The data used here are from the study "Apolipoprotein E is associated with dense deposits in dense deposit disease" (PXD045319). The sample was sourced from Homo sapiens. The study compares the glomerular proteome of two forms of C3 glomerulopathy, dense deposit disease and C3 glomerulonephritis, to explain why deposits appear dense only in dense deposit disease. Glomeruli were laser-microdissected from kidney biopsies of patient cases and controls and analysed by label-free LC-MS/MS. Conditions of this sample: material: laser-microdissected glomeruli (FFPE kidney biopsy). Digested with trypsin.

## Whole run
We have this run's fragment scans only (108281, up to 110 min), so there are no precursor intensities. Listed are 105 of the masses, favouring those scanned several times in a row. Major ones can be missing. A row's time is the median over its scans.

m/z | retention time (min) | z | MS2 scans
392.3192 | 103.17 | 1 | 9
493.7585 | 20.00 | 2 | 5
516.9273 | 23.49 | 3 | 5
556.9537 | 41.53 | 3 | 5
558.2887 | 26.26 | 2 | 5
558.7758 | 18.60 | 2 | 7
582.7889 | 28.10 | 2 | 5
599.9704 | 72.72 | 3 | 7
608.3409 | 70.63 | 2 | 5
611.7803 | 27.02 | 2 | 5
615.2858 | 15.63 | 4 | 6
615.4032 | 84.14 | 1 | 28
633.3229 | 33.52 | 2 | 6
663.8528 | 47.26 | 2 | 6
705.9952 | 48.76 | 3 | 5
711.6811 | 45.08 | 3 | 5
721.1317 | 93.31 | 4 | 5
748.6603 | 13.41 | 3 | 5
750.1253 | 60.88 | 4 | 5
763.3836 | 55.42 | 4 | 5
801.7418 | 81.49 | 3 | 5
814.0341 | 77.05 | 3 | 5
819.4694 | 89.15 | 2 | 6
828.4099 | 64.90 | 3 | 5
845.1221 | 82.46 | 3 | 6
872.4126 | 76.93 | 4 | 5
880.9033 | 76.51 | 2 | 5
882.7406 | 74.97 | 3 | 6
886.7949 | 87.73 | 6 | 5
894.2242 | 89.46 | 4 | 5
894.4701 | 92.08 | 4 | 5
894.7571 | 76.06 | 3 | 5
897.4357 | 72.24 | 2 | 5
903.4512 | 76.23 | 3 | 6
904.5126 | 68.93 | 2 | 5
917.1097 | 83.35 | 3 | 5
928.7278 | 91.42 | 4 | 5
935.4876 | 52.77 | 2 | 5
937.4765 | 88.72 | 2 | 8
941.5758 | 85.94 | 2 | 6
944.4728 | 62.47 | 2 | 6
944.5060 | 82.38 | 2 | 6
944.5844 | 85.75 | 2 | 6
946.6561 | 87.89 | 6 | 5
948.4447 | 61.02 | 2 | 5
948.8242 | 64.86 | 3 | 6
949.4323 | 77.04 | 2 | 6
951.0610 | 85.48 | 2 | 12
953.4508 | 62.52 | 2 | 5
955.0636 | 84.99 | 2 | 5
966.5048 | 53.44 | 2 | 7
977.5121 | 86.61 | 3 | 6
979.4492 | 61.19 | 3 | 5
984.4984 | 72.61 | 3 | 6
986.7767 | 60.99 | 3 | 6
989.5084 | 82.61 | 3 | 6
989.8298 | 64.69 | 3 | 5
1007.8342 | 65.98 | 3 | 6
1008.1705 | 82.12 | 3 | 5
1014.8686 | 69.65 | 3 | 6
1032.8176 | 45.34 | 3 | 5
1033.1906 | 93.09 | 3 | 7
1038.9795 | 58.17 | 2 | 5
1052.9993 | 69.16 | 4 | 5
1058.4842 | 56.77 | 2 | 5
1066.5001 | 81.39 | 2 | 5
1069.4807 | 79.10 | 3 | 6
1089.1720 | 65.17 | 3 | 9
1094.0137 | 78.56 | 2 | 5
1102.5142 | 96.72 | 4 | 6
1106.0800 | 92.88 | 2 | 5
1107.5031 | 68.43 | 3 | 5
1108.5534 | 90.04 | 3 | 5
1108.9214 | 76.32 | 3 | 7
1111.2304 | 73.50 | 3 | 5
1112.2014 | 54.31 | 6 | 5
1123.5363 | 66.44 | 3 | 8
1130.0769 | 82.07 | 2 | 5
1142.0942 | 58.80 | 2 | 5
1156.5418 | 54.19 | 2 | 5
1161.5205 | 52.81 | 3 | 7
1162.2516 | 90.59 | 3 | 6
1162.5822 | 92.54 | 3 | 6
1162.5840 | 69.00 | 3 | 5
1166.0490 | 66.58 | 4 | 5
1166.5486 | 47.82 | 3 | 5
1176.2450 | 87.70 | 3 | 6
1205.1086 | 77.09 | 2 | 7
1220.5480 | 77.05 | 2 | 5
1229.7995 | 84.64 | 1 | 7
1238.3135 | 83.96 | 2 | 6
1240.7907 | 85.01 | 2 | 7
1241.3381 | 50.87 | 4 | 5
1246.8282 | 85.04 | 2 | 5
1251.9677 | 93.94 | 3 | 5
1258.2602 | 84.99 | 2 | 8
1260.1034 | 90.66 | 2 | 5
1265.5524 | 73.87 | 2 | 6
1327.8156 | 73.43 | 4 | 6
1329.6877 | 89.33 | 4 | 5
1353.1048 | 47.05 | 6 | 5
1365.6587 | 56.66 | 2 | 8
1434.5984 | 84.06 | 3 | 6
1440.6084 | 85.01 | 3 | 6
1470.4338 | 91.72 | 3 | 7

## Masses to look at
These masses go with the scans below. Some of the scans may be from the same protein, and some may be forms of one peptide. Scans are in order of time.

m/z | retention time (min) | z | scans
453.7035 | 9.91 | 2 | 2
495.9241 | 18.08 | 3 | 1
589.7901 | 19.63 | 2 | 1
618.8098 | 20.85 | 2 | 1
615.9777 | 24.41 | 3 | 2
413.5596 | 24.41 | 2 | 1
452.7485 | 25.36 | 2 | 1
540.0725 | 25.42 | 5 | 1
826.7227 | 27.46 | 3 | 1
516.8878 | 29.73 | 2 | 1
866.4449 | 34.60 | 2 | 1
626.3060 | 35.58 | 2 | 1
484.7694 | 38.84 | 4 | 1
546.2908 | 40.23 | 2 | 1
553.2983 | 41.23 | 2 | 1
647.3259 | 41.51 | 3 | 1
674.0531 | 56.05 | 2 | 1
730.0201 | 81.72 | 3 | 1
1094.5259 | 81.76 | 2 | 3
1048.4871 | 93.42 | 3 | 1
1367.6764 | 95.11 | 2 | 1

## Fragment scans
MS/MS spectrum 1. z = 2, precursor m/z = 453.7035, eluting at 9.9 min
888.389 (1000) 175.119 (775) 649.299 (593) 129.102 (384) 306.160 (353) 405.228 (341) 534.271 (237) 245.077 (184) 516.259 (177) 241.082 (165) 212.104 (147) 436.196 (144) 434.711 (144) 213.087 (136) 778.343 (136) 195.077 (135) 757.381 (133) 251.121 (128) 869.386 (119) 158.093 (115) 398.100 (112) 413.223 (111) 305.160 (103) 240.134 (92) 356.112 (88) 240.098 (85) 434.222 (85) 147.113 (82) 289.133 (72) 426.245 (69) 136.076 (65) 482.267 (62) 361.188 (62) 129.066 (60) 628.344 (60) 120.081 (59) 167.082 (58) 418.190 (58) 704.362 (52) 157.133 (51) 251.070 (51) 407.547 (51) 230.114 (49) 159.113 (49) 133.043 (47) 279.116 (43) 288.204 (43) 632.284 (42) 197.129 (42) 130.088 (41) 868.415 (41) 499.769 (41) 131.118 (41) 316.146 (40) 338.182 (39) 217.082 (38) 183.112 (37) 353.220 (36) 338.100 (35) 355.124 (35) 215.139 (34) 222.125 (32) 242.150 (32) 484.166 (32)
Fragment matches:
ion	m/z
y1-NH3	158.093
y1	175.119
internal ED-CO	217.082
a2	230.114
b2-H2O	240.098
b2-NH3	241.082
internal ED	245.077
y2-NH3	289.133
y2	306.160
y5-H2O^2	316.146
b3-H2O	355.124
b3-NH3	356.112
y3	405.228
b4-H2O	484.166
y4-H2O	516.259
y4	534.271
y5	649.299
y6	778.343
Call: QEDEVMR (confident)
From: Actin-related protein 2/3 complex subunit 3 (ARPC3, O15145)

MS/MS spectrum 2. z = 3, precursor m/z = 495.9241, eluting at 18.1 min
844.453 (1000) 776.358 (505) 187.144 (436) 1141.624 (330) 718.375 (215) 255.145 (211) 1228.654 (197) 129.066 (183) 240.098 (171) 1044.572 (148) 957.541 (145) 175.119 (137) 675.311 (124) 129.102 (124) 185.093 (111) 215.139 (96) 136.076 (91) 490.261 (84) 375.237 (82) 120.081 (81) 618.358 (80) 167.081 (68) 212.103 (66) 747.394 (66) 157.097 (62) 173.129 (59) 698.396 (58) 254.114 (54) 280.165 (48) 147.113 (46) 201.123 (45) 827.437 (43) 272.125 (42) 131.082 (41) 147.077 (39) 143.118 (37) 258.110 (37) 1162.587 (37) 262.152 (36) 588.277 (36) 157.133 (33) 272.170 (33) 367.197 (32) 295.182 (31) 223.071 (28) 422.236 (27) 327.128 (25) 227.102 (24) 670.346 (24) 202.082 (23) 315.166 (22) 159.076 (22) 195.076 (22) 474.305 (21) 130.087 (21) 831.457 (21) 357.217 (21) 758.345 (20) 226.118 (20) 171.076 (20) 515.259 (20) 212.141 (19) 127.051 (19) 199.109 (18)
Fragment matches:
ion	m/z
internal SP-CO	157.097
internal SP-H2O	167.081
internal SL-CO	173.129
y1	175.119
internal SP	185.093
internal PE-CO	199.109
internal SL	201.123
internal PE	227.102
b2-H2O	240.098
internal SPS-H2O	254.114
b2	258.110
internal SPS	272.125
b3-H2O	327.128
y3	375.237
y4	490.261
y5	618.358
y12-NH3^2	670.346
y6	747.394
y7-NH3	827.437
y7	844.453
y8	957.541
y9	1044.572
y10	1141.624
y11	1228.654
Call: EQSPSLPEKDTVR (confident)
From: Heat shock 70 kDa protein 12B (HSPA12B, Q96MM6)

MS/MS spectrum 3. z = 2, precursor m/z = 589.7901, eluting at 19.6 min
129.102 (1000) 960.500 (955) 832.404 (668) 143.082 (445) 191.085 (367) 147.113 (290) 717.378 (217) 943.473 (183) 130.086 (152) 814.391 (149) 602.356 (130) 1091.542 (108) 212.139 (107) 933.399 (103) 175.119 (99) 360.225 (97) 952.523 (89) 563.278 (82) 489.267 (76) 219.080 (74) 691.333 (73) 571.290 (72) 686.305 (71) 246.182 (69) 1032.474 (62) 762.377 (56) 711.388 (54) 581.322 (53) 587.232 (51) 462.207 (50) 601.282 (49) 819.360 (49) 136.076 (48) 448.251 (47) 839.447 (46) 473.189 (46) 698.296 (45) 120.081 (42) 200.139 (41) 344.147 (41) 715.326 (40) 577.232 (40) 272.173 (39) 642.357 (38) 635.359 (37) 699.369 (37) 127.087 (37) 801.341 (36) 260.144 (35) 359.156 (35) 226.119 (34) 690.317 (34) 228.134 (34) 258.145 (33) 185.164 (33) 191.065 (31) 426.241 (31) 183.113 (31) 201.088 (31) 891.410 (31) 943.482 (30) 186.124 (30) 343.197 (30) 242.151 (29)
Fragment matches:
ion	m/z
y1-H2O	129.102
y1-NH3	130.086
y1	147.113
a2	191.085
b2	219.080
y2	246.182
internal MK	260.144
y3-NH3	343.197
internal DDL	344.147
internal KDD	359.156
y3	360.225
b4	462.207
internal DDLE	473.189
y4	489.267
b5	577.232
y5	602.356
b6	690.317
y6-H2O	699.369
y6	717.378
b7-H2O	801.341
y7-H2O	814.391
b7	819.360
y7	832.404
b8	933.399
y8-NH3	943.473
y8	960.500
b9	1032.474
y9	1091.542
Call: SMKDDLENVK (confident)
From: Integrin beta-1 (ITGB1, P05556)

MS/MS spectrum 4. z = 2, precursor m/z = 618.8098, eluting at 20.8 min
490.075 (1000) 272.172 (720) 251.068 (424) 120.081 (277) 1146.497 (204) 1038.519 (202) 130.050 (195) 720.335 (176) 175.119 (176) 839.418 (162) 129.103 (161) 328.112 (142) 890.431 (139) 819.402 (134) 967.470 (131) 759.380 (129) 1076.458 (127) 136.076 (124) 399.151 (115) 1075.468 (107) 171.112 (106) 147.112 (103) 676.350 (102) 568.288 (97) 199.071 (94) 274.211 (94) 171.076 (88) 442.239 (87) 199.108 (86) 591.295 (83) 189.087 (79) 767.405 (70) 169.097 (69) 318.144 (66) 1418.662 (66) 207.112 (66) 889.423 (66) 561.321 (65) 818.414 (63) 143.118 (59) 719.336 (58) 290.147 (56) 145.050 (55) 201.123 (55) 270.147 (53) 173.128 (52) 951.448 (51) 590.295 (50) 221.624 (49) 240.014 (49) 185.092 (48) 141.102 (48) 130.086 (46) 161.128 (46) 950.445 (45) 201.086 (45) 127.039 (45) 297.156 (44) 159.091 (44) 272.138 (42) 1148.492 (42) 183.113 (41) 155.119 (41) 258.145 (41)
Fragment matches:
ion	m/z
y1-H2O	129.103
y1-NH3	130.086
imm. Y	136.076
y1	147.112
a2	171.112
b2	199.108
b3	270.147
y5	561.321
y10^2	568.288
y6	676.350
y7	839.418
y8-NH3	950.445
y8-NH3 13C	951.448
y8	967.470
y9	1038.519
Call: TPAQYDASE(me)LK (possible); or TPAQYDASELK(me) (unlikely)
Positional isomers that this scan does not fully resolve.
From: Annexin A2 (ANXA2, P07355) (or a close relative), if the peptide is right

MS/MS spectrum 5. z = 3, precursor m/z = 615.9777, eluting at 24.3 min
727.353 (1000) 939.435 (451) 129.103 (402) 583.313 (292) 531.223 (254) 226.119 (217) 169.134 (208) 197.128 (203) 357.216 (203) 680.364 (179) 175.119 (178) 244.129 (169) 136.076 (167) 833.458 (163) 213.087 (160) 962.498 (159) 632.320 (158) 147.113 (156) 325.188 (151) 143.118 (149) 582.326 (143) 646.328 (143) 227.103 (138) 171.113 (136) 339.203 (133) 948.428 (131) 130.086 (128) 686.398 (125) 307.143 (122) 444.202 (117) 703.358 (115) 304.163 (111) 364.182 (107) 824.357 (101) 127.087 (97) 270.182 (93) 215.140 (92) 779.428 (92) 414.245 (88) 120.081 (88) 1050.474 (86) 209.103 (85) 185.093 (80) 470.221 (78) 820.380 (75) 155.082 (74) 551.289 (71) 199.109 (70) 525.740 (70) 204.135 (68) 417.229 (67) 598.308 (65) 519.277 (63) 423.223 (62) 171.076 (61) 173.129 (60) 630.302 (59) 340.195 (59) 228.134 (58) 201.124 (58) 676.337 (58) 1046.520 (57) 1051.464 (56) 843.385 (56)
Fragment matches:
ion	m/z
y1-H2O	129.103
y1-NH3	130.086
y1	147.113
internal PV-CO	169.134
internal PD-CO	185.093
internal PV	197.128
internal PD	213.087
b2-H2O	226.119
b2-NH3	227.103
internal VQ	228.134
b2	244.129
y2	307.143
internal PVQ	325.188
b3-H2O	339.203
b3	357.216
y6^2	364.182
internal PQ(deam)PV	423.223
y3	444.202
y8^2	470.221
y9-NH3^2	525.740
b5	583.313
y5	630.302
b6	680.364
y6	727.353
b7	779.428
y8	939.435
y9-NH3	1050.474
Call: DKLPQ(deam)PVQPDPVSHC(cam)K (probable)
From: Integrin beta-1 (ITGB1, P05556)

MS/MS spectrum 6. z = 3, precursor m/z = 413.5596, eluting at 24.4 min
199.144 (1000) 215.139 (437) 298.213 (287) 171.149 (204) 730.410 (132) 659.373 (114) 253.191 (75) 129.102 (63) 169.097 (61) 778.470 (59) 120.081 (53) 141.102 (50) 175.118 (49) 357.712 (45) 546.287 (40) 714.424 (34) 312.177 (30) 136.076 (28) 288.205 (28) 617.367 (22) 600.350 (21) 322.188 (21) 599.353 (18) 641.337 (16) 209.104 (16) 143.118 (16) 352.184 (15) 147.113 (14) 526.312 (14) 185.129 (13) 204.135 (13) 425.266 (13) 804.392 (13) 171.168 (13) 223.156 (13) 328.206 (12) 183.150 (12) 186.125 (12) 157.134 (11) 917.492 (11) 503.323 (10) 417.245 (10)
Fragment matches:
ion	m/z
imm. Y	136.076
a2	157.134
y1	175.118
b2	185.129
y2	312.177
b3	322.188
y8^3	352.184
y3	425.266
y4	526.312
y5	641.337
y6	804.392
y7	917.492
Call: LAHLYDTLHR (probable)
From: Dedicator of cytokinesis protein 9 (DOCK9, Q9BZ29)

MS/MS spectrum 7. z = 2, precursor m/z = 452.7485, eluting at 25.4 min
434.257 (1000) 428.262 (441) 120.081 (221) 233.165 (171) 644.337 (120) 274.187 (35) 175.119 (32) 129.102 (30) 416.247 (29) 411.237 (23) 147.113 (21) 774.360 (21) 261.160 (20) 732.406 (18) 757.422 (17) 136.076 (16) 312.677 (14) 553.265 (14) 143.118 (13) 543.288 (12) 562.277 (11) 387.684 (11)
Fragment matches:
ion	m/z
imm. F	120.081
y1	175.119
a2	233.165
b2	261.160
y2	274.187
y4-NH3	411.237
y4	428.262
y5	543.288
y6	644.337
y7	757.422
Call: FITDPGVR (confident)
From: Heat shock 70 kDa protein 12B (HSPA12B, Q96MM6)

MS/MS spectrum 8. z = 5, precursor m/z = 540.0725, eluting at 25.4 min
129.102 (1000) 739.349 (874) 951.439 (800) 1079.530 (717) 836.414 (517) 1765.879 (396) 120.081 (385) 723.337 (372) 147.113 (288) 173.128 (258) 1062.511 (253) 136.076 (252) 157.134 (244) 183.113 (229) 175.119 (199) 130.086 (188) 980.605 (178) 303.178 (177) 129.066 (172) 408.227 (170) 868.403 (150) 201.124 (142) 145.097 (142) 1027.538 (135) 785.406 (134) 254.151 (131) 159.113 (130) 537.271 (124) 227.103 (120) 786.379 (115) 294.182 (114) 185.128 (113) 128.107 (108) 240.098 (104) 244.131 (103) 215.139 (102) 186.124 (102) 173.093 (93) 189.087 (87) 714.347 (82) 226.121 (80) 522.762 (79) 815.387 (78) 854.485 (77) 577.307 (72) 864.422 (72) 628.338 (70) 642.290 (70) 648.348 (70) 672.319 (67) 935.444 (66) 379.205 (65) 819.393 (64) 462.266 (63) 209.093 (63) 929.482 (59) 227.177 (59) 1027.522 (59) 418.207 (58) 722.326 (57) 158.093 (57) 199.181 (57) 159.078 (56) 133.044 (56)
Fragment matches:
ion	m/z
y1-NH3	158.093
a2	173.128
y1	175.119
b2-H2O	183.113
b2	201.124
b3-H2O	254.151
y3	303.178
y4	418.207
y6	642.290
internal PPRPAE	648.348
y7-NH3	722.326
y7	739.349
y14^2	786.379
y8	868.403
y16	1765.879
Call: VTALEQASEPPRPAEHLEPSHDAGR with an M+2 precursor (probable)
From: Multimerin-2 (MMRN2, Q9H8L6)

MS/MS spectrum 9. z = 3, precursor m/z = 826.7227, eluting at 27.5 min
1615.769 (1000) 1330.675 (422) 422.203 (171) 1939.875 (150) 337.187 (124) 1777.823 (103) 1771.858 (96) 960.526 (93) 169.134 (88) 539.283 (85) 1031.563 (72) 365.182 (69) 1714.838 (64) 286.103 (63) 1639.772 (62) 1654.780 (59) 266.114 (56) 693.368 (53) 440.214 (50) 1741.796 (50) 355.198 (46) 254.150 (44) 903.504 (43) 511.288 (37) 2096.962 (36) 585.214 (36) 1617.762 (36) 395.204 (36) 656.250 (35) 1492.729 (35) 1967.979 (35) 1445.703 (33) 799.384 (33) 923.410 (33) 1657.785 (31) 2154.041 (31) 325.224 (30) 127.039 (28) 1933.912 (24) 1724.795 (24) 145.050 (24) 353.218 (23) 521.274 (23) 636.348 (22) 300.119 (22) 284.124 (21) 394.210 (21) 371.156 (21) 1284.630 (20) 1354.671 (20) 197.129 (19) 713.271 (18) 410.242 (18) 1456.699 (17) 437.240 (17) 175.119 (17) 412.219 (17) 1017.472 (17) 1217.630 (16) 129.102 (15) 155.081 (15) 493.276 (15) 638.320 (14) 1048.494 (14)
Fragment matches:
ion	m/z
y1-H2O	129.102
b2	155.081
b3-H2O	266.114
b3	284.124
b4-H2O	365.182
y16	1777.823
Call: GPEVTSQ(deam)GVQTSSPAC(cam)KQEKDDK with an M+1 precursor (unlikely); or GPEVTSQGVQTSSPAC(cam)KQ(deam)EKDDK with an M+1 precursor (unlikely); or GPEVTSQGVQ(deam)TSSPAC(cam)KQEKDDK with an M+1 precursor (unlikely)
From: Ataxin-2 (ATXN2, Q99700), if the peptide is right

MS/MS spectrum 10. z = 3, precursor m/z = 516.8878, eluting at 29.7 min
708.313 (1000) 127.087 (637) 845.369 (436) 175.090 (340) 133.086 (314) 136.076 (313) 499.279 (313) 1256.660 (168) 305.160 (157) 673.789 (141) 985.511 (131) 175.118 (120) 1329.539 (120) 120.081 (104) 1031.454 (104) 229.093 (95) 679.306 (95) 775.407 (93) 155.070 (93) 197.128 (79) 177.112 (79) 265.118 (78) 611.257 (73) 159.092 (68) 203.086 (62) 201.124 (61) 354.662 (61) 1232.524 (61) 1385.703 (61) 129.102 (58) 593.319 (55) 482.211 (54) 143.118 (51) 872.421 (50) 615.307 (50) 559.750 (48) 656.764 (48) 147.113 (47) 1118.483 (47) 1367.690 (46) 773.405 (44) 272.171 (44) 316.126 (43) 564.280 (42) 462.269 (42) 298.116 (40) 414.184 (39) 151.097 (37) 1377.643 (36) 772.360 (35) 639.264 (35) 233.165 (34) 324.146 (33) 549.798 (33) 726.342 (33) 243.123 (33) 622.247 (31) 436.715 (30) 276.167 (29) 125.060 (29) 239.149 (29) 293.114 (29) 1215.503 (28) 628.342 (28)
Fragment matches:
ion	m/z
imm. F	120.081
imm. W	159.092
a2	175.090
y1	175.118
b2	203.086
internal NN	229.093
internal NNS-H2O	298.116
y2-NH3	305.160
internal NNS	316.126
internal WH	324.146
y5^2	354.662
y6-H2O^2	414.184
y3	482.211
y8^2	559.750
y4	611.257
y10^2	673.789
y5	708.313
y6	845.369
y7	1031.454
y8	1118.483
y9-NH3	1215.503
y9	1232.524
y10-NH3	1329.539
Call: AMNNSWHPEC(cam)FR (confident)
From: LIM and senescent cell antigen-like-containing domain protein 1 (LIMS1, P48059) (or a close relative)

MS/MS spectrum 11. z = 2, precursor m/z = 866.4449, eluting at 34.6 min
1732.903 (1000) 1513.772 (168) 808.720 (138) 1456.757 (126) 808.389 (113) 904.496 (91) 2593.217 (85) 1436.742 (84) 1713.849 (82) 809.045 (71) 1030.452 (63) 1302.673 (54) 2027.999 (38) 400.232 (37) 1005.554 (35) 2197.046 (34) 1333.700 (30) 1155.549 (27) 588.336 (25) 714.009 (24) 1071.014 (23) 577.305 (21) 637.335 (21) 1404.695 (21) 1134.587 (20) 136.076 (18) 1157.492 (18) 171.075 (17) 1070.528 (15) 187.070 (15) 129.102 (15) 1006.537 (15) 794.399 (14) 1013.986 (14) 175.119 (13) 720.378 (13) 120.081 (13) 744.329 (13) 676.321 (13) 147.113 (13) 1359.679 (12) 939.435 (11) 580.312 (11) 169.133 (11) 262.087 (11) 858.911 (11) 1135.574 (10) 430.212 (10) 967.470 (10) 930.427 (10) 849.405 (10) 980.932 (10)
Fragment matches:
ion	m/z
imm. F	120.081
y1	175.119
b5	430.212
y6	580.312
y7	637.335
y16-NH3^2	720.378
y10	904.496
y11	1005.554
y12	1134.587
y14	1302.673
y15	1359.679
y16	1456.757
y17	1513.772
Call: AFGPGPAETPAVGPGPGPR (confident)
From: Protein TAMALIN (TAMALIN, Q7Z6J2)

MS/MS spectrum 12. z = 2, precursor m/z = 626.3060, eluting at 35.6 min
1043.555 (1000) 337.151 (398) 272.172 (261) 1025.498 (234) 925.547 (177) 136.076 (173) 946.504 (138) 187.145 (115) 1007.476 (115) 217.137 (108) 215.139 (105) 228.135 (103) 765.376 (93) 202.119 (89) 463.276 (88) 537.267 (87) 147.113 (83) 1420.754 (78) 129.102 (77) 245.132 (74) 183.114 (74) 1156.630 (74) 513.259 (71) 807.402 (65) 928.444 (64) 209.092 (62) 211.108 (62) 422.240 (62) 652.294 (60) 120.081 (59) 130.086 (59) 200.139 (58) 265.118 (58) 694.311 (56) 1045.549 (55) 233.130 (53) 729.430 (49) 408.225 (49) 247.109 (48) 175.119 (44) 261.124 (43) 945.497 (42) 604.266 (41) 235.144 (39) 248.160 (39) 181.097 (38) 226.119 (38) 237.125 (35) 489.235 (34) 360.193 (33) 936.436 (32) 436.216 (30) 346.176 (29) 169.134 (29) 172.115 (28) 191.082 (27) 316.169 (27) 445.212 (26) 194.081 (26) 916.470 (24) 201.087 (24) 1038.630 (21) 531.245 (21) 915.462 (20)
Fragment matches:
ion	m/z
imm. Y	136.076
y1	175.119
a2	217.137
b2	245.132
y2	272.172
b3	316.169
b4	445.212
y5	531.245
y6	694.311
y7	807.402
y8	936.436
y9	1007.476
Call: MLAELYGSDPR (confident)
From: Cadherin-5 (CDH5, P33151)

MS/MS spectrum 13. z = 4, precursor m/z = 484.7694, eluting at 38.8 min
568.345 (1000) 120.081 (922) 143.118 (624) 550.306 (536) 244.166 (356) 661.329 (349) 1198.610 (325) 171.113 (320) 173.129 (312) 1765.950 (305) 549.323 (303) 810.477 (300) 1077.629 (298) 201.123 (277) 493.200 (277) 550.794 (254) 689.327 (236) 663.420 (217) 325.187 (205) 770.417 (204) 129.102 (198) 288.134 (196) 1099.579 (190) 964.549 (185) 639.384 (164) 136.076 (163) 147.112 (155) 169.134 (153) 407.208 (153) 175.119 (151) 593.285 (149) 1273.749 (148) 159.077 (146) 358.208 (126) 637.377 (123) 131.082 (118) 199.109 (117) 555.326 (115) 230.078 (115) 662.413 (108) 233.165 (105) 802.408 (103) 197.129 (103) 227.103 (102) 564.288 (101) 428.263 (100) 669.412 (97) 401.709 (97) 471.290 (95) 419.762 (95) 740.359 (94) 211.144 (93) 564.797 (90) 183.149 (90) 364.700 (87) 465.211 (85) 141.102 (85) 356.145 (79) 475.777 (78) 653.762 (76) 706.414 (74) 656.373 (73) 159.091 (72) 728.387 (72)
Fragment matches:
ion	m/z
y1-H2O	129.102
a2	143.118
y1	147.112
b2	171.113
y2	244.166
internal PLN	325.187
internal PEE	356.145
y3	358.208
y4	471.290
internal PEEH	493.200
y5	568.345
y12^2	637.377
y6	639.384
internal PEEHPV	689.327
y14^2	770.417
y9	964.549
y10	1077.629
y12	1273.749
y16	1765.950
Call: VAPEEHPVLLT(-h2o)EAPLNPK (possible); or VAPEEHPVLLTE(-h2o)APLNPK (unlikely)
Positional isomers that this scan does not fully resolve.
From: Actin, cytoplasmic 1 (ACTB, P60709) (or a close relative)

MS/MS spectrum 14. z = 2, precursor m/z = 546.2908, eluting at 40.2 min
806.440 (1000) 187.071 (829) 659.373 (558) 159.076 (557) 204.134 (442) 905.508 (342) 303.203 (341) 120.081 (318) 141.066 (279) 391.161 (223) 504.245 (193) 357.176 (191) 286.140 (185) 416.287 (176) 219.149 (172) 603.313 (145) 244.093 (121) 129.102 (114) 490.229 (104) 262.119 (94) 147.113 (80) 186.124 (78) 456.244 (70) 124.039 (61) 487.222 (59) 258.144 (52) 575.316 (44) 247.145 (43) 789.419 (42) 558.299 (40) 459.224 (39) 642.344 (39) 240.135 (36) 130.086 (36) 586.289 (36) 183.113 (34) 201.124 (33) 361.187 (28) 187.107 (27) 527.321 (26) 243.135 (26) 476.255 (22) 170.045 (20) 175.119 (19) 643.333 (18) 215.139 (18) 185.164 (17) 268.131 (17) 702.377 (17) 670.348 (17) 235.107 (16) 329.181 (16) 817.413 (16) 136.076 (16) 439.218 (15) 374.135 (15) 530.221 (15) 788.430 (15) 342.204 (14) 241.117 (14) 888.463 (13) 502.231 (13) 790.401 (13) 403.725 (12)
Fragment matches:
ion	m/z
imm. F	120.081
y1-H2O	129.102
y1-NH3	130.086
y1	147.113
a2	159.076
y2-H2O	186.124
b2	187.071
y2-NH3	187.107
y2	204.134
internal EL-CO	215.139
internal VF-CO	219.149
internal EL	243.135
internal NE	244.093
internal VF	247.145
a3	258.144
internal FN	262.119
b3-H2O	268.131
b3	286.140
y3	303.203
internal ELV	342.204
internal NEL	357.176
internal VFN	361.187
internal FNE	391.161
y7^2	403.725
y4	416.287
internal NELV	456.244
internal EVFN	490.229
internal FNEL	504.245
y5-H2O	527.321
b5-NH3	530.221
y6-NH3	642.344
y6	659.373
y7-H2O	788.430
y7-NH3	789.419
y7	806.440
y8	905.508
Call: GEVFNELVGK (confident)
From: Integrin beta-1 (ITGB1, P05556)

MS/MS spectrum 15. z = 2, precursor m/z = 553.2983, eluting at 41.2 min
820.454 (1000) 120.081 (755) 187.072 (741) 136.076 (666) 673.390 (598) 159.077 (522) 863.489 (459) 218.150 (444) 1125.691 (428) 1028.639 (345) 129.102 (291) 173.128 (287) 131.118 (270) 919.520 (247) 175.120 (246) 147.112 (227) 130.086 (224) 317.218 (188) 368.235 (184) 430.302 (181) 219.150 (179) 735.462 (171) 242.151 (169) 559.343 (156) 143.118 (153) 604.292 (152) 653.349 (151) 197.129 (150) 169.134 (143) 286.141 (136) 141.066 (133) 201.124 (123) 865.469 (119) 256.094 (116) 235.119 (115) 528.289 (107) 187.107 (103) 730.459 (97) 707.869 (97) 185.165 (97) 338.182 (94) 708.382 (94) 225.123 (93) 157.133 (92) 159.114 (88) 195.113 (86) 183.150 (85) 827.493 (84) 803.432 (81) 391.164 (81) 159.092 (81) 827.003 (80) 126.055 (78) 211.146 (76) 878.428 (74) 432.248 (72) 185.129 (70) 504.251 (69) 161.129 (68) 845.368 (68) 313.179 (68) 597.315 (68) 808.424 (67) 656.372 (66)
Fragment matches: no ion series assigned
Call: no peptide assigned

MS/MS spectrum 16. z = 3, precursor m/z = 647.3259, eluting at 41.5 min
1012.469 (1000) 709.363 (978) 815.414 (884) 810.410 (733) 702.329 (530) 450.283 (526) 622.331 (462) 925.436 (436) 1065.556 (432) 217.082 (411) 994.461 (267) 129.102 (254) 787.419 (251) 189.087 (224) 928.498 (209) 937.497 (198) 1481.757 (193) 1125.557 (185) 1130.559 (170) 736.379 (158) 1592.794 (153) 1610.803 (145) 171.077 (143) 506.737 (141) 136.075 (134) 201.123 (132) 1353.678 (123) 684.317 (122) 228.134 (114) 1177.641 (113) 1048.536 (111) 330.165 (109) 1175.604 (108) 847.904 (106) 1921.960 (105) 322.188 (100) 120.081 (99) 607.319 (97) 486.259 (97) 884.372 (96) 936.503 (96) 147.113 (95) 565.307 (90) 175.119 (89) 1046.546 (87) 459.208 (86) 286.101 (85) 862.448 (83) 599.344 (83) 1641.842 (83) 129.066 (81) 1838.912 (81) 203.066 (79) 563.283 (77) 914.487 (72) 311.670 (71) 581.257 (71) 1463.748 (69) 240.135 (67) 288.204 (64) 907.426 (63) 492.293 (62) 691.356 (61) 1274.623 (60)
Fragment matches:
ion	m/z
imm. F	120.081
y1-H2O	129.102
y1	147.113
a2	189.087
internal IS	201.123
internal SD	203.066
b2	217.082
y5^2	311.670
b3	330.165
y3	450.283
b4	459.208
internal DLEK	486.259
y9^2	506.737
y10^2	563.283
y4	565.307
y5	622.331
b6-H2O	684.317
y6-H2O	691.356
b6	702.329
y6	709.363
a7	787.419
y7	810.410
b7	815.414
y15^2	862.448
y8-H2O	907.426
y8	925.436
b8	928.498
y9-H2O	994.461
y9	1012.469
y10	1125.557
b10	1130.559
y13-H2O	1463.748
y13	1481.757
y14-H2O	1592.794
y14	1610.803
y16	1838.912
Call: TDLEKDIISDTSGDFRK (confident)
From: Annexin A2 (ANXA2, P07355) (or a close relative)

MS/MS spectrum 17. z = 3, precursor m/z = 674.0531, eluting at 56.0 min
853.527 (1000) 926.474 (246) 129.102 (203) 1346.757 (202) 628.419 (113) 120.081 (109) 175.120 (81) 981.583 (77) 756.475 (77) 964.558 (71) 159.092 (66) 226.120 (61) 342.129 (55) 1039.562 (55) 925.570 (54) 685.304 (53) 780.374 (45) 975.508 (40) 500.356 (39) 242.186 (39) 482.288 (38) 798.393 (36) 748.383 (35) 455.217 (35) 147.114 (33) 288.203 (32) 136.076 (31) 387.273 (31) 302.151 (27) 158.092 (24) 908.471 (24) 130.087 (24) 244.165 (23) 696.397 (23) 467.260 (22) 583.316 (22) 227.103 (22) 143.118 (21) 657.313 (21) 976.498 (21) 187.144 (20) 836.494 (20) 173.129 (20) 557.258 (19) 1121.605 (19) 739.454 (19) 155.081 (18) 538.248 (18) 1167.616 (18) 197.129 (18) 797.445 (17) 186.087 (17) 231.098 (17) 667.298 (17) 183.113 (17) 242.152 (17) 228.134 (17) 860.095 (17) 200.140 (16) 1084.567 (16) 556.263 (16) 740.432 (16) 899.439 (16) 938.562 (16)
Fragment matches:
ion	m/z
y1-NH3	158.092
y1	175.120
internal QP	226.120
internal PE	227.103
internal TQ(deam)	231.098
internal IQ	242.152
b2	242.186
y2	288.203
internal PED	342.129
y3	387.273
internal PEDI	455.217
internal IQPQ	467.260
y4	500.356
internal PEDIT	556.263
b5	583.316
y5	628.419
internal PEDITQ(deam)	685.304
b6	696.397
y6-NH3	739.454
y6	756.475
b7	797.445
y7-NH3	836.494
y7	853.527
b8-H2O	908.471
b8	926.474
y8-NH3	964.558
y8	981.583
b9	1039.562
b10	1167.616
Call: LKPEDITQ(deam)IQPQQLVLR (confident)
From: Integrin beta-1 (ITGB1, P05556)

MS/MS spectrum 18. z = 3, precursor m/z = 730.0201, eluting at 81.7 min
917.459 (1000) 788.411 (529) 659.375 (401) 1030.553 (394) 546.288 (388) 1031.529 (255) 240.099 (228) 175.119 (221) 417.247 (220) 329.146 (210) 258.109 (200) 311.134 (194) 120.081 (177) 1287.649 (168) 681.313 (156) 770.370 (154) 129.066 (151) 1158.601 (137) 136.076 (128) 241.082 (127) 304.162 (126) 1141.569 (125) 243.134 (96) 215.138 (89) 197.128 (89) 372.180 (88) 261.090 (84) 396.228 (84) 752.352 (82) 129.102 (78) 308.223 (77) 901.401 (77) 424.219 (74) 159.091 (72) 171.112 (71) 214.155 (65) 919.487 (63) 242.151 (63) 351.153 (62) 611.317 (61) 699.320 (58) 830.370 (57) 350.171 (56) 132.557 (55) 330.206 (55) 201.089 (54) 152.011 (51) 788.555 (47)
Fragment matches:
ion	m/z
y1	175.119
internal EA	201.089
internal LQ-CO	214.155
internal LE-CO	215.138
b2-H2O	240.099
b2-NH3	241.082
internal LQ	242.151
internal LE	243.134
b2	258.109
internal ME	261.090
y2	304.162
b3-H2O	311.134
b3	329.146
internal LEQ(deam)	372.180
y3	417.247
b4-H2O	424.219
y4	546.288
y5	659.375
b6-H2O	681.313
b7-H2O	752.352
b7	770.370
y6	788.411
b8	901.401
y7	917.459
y8	1030.553
y9-NH3	1141.569
y9	1158.601
y10	1287.649
Call: EQALQEAMEQLEQ(deam)LELER (confident)
From: Switch-associated protein 70 (SWAP70, Q9UH65)

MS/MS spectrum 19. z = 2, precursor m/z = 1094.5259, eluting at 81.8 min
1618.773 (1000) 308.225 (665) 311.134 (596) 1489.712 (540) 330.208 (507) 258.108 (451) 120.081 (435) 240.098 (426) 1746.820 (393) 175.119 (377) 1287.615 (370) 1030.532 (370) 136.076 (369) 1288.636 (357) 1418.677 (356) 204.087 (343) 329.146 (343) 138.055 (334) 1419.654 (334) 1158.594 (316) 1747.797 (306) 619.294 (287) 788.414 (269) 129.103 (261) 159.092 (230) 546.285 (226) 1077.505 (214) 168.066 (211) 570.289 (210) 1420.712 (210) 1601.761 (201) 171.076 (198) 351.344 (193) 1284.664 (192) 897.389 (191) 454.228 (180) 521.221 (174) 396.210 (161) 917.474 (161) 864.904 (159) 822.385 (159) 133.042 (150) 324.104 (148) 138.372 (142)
The same neutral mass as scan 18, in a different charge state and at about the same time. Recurring here: scan 18's b2, b3, y1, y4, y6, y7, y8 and y9.
Fragment matches:
ion	m/z
y1	175.119
b2-H2O	240.098
b2	258.108
b3-H2O	311.134
b3	329.146
y4	546.285
b5	570.289
y6	788.414
y14-H2O^2	864.904
y7	917.474
y8	1030.532
y9	1158.594
y11	1418.677
y12	1489.712
y13-NH3	1601.761
y13	1618.773
y14	1746.820
Call: EQALQEAMEQLEQ(deam)LELER (probable)
From: Switch-associated protein 70 (SWAP70, Q9UH65)

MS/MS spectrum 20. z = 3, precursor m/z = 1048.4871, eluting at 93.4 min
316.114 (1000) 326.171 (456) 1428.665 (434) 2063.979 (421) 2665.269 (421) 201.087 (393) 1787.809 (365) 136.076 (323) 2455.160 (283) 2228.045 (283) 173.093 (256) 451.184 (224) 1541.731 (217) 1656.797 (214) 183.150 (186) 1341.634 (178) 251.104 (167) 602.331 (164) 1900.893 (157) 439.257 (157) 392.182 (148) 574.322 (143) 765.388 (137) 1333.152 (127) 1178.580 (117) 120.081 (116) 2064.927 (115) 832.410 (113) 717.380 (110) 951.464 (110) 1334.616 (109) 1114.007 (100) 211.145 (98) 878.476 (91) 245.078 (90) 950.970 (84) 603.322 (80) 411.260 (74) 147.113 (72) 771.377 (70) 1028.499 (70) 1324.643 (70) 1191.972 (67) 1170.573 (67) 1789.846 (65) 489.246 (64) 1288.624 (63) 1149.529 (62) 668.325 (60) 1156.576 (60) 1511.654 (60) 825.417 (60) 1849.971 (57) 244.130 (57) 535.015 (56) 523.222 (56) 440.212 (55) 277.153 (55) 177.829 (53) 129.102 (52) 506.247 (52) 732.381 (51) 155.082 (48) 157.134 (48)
Relative to scan 3, this peptide measures about 1964.87 Da heavier. The peaks in common include scan 3's y1, y6 and y7.
Fragment matches:
ion	m/z
y1-H2O	129.102
imm. Y	136.076
y1	147.113
a2	173.093
internal PI-CO	183.150
b2	201.087
internal PI	211.145
internal KD	244.130
internal ED	245.078
internal SY	251.104
internal LY	277.153
b3	316.114
internal PID	326.171
internal DLY	392.182
internal PIDL	439.257
internal YLMD	523.222
y6	717.380
internal PIDLYY	765.388
y13^2	771.377
y7	832.410
y16^2	950.970
y16^2 13C	951.464
y18^2	1114.007
y19^2	1170.573
y10	1178.580
y22-NH3^2	1324.643
y22^2	1333.152
y11	1341.634
y12	1428.665
y13	1541.731
y14	1656.797
y15	1787.809
y16	1900.893
y17	2063.979
y20	2455.160
y22	2665.269
Call: AEDYPIDLYYLMDLSYSMKDDLENVK (confident)
From: Integrin beta-1 (ITGB1, P05556)

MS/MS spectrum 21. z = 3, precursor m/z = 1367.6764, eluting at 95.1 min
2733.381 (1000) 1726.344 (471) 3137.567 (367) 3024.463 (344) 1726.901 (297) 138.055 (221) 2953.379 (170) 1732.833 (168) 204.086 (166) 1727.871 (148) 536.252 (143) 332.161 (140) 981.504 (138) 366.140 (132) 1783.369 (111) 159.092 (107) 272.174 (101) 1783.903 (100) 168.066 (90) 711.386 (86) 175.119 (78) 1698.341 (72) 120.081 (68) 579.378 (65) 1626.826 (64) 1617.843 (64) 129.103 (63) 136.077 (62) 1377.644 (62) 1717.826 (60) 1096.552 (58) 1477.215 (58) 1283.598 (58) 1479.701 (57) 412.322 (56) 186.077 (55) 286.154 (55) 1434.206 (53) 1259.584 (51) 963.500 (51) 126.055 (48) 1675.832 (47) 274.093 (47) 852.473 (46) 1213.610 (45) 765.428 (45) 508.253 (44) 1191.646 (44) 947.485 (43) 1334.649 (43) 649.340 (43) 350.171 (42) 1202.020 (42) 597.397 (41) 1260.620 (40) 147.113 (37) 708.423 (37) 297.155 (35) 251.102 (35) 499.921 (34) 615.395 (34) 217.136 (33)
Fragment matches:
ion	m/z
imm. F	120.081
imm. Y	136.077
imm. W	159.092
y1	175.119
b2	251.102
b3-H2O	332.161
b3	350.171
b4	536.252
b5	649.340
y6	708.423
y7	765.428
y8	852.473
b9	963.500
y9	981.504
y10	1096.552
y11	1259.584
y21^2	1283.598
y23^2	1377.644
y24^2	1434.206
y30^2	1698.341
y31-H2O^2	1717.826
y15	1732.833
y32^2	1783.369
Call: YSVWIGGSILASLSTFQQMWISKQ(deam)EYDESGPSIVHR (likely); or YSVWIGGSILASLSTFQ(deam)QMWISKQEYDESGPSIVHR (unlikely); or YSVWIGGSILASLSTFQQ(deam)MWISKQEYDESGPSIVHR (unlikely)
Positional isomers that this scan does not fully resolve.
From: Actin, cytoplasmic 1 (ACTB, P60709) (or a close relative)

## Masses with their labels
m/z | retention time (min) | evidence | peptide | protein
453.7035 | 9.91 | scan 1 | QEDEVMR | ARPC3
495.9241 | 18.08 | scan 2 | EQSPSLPEKDTVR | HSPA12B
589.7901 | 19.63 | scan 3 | SMKDDLENVK | ITGB1
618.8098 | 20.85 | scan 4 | TPAQYDASE(me)LK (uncertain) | ANXA2 (or a close relative), if the peptide is right
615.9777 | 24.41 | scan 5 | DKLPQ(deam)PVQPDPVSHC(cam)K | ITGB1
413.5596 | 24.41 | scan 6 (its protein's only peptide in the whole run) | LAHLYDTLHR | DOCK9 (rests on one peptide)
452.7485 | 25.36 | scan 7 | FITDPGVR | HSPA12B
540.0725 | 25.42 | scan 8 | VTALEQASEPPRPAEHLEPSHDAGR with an M+2 precursor | MMRN2
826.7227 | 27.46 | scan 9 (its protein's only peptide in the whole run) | GPEVTSQ(deam)GVQTSSPAC(cam)KQEKDDK with an M+1 precursor (only a guess) | ATXN2, if the peptide is right (rests on one peptide)
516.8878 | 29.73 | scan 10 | AMNNSWHPEC(cam)FR | LIMS1 (or a close relative)
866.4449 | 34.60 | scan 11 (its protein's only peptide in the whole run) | AFGPGPAETPAVGPGPGPR | TAMALIN (rests on one peptide)
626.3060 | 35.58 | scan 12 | MLAELYGSDPR | CDH5
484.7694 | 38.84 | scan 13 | VAPEEHPVLLT(-h2o)EAPLNPK (site uncertain) | ACTB (or a close relative)
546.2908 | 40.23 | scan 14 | GEVFNELVGK | ITGB1
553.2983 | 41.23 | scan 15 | no label | -
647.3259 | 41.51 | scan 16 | TDLEKDIISDTSGDFRK | ANXA2 (or a close relative)
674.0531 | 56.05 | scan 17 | LKPEDITQ(deam)IQPQQLVLR | ITGB1
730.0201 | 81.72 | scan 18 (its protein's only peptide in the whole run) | EQALQEAMEQLEQ(deam)LELER | SWAP70 (rests on one peptide)
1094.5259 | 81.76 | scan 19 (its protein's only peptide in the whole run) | EQALQEAMEQLEQ(deam)LELER | SWAP70 (rests on one peptide)
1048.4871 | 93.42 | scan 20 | AEDYPIDLYYLMDLSYSMKDDLENVK | ITGB1
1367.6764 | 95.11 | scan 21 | YSVWIGGSILASLSTFQQMWISKQ(deam)EYDESGPSIVHR (site uncertain) | ACTB (or a close relative)

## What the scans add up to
- Scans 2 and 7: 2 peptides of Heat shock 70 kDa protein 12B (HSPA12B, Q96MM6). These scans cover residues 190-202 and 618-625 of its 686 residues.
- Scans 3, 5, 14, 17 and 20: 5 peptides of Integrin beta-1 (ITGB1, P05556). These scans cover residues 106-122, 138-163, 229-238 and 677-692 of its 798 residues.
- Scans 13 and 21: 2 peptides of Actin, cytoplasmic 1 (ACTB, P60709). These scans cover residues 96-113 and 337-372 of its 375 residues. Each could also come from a close relative.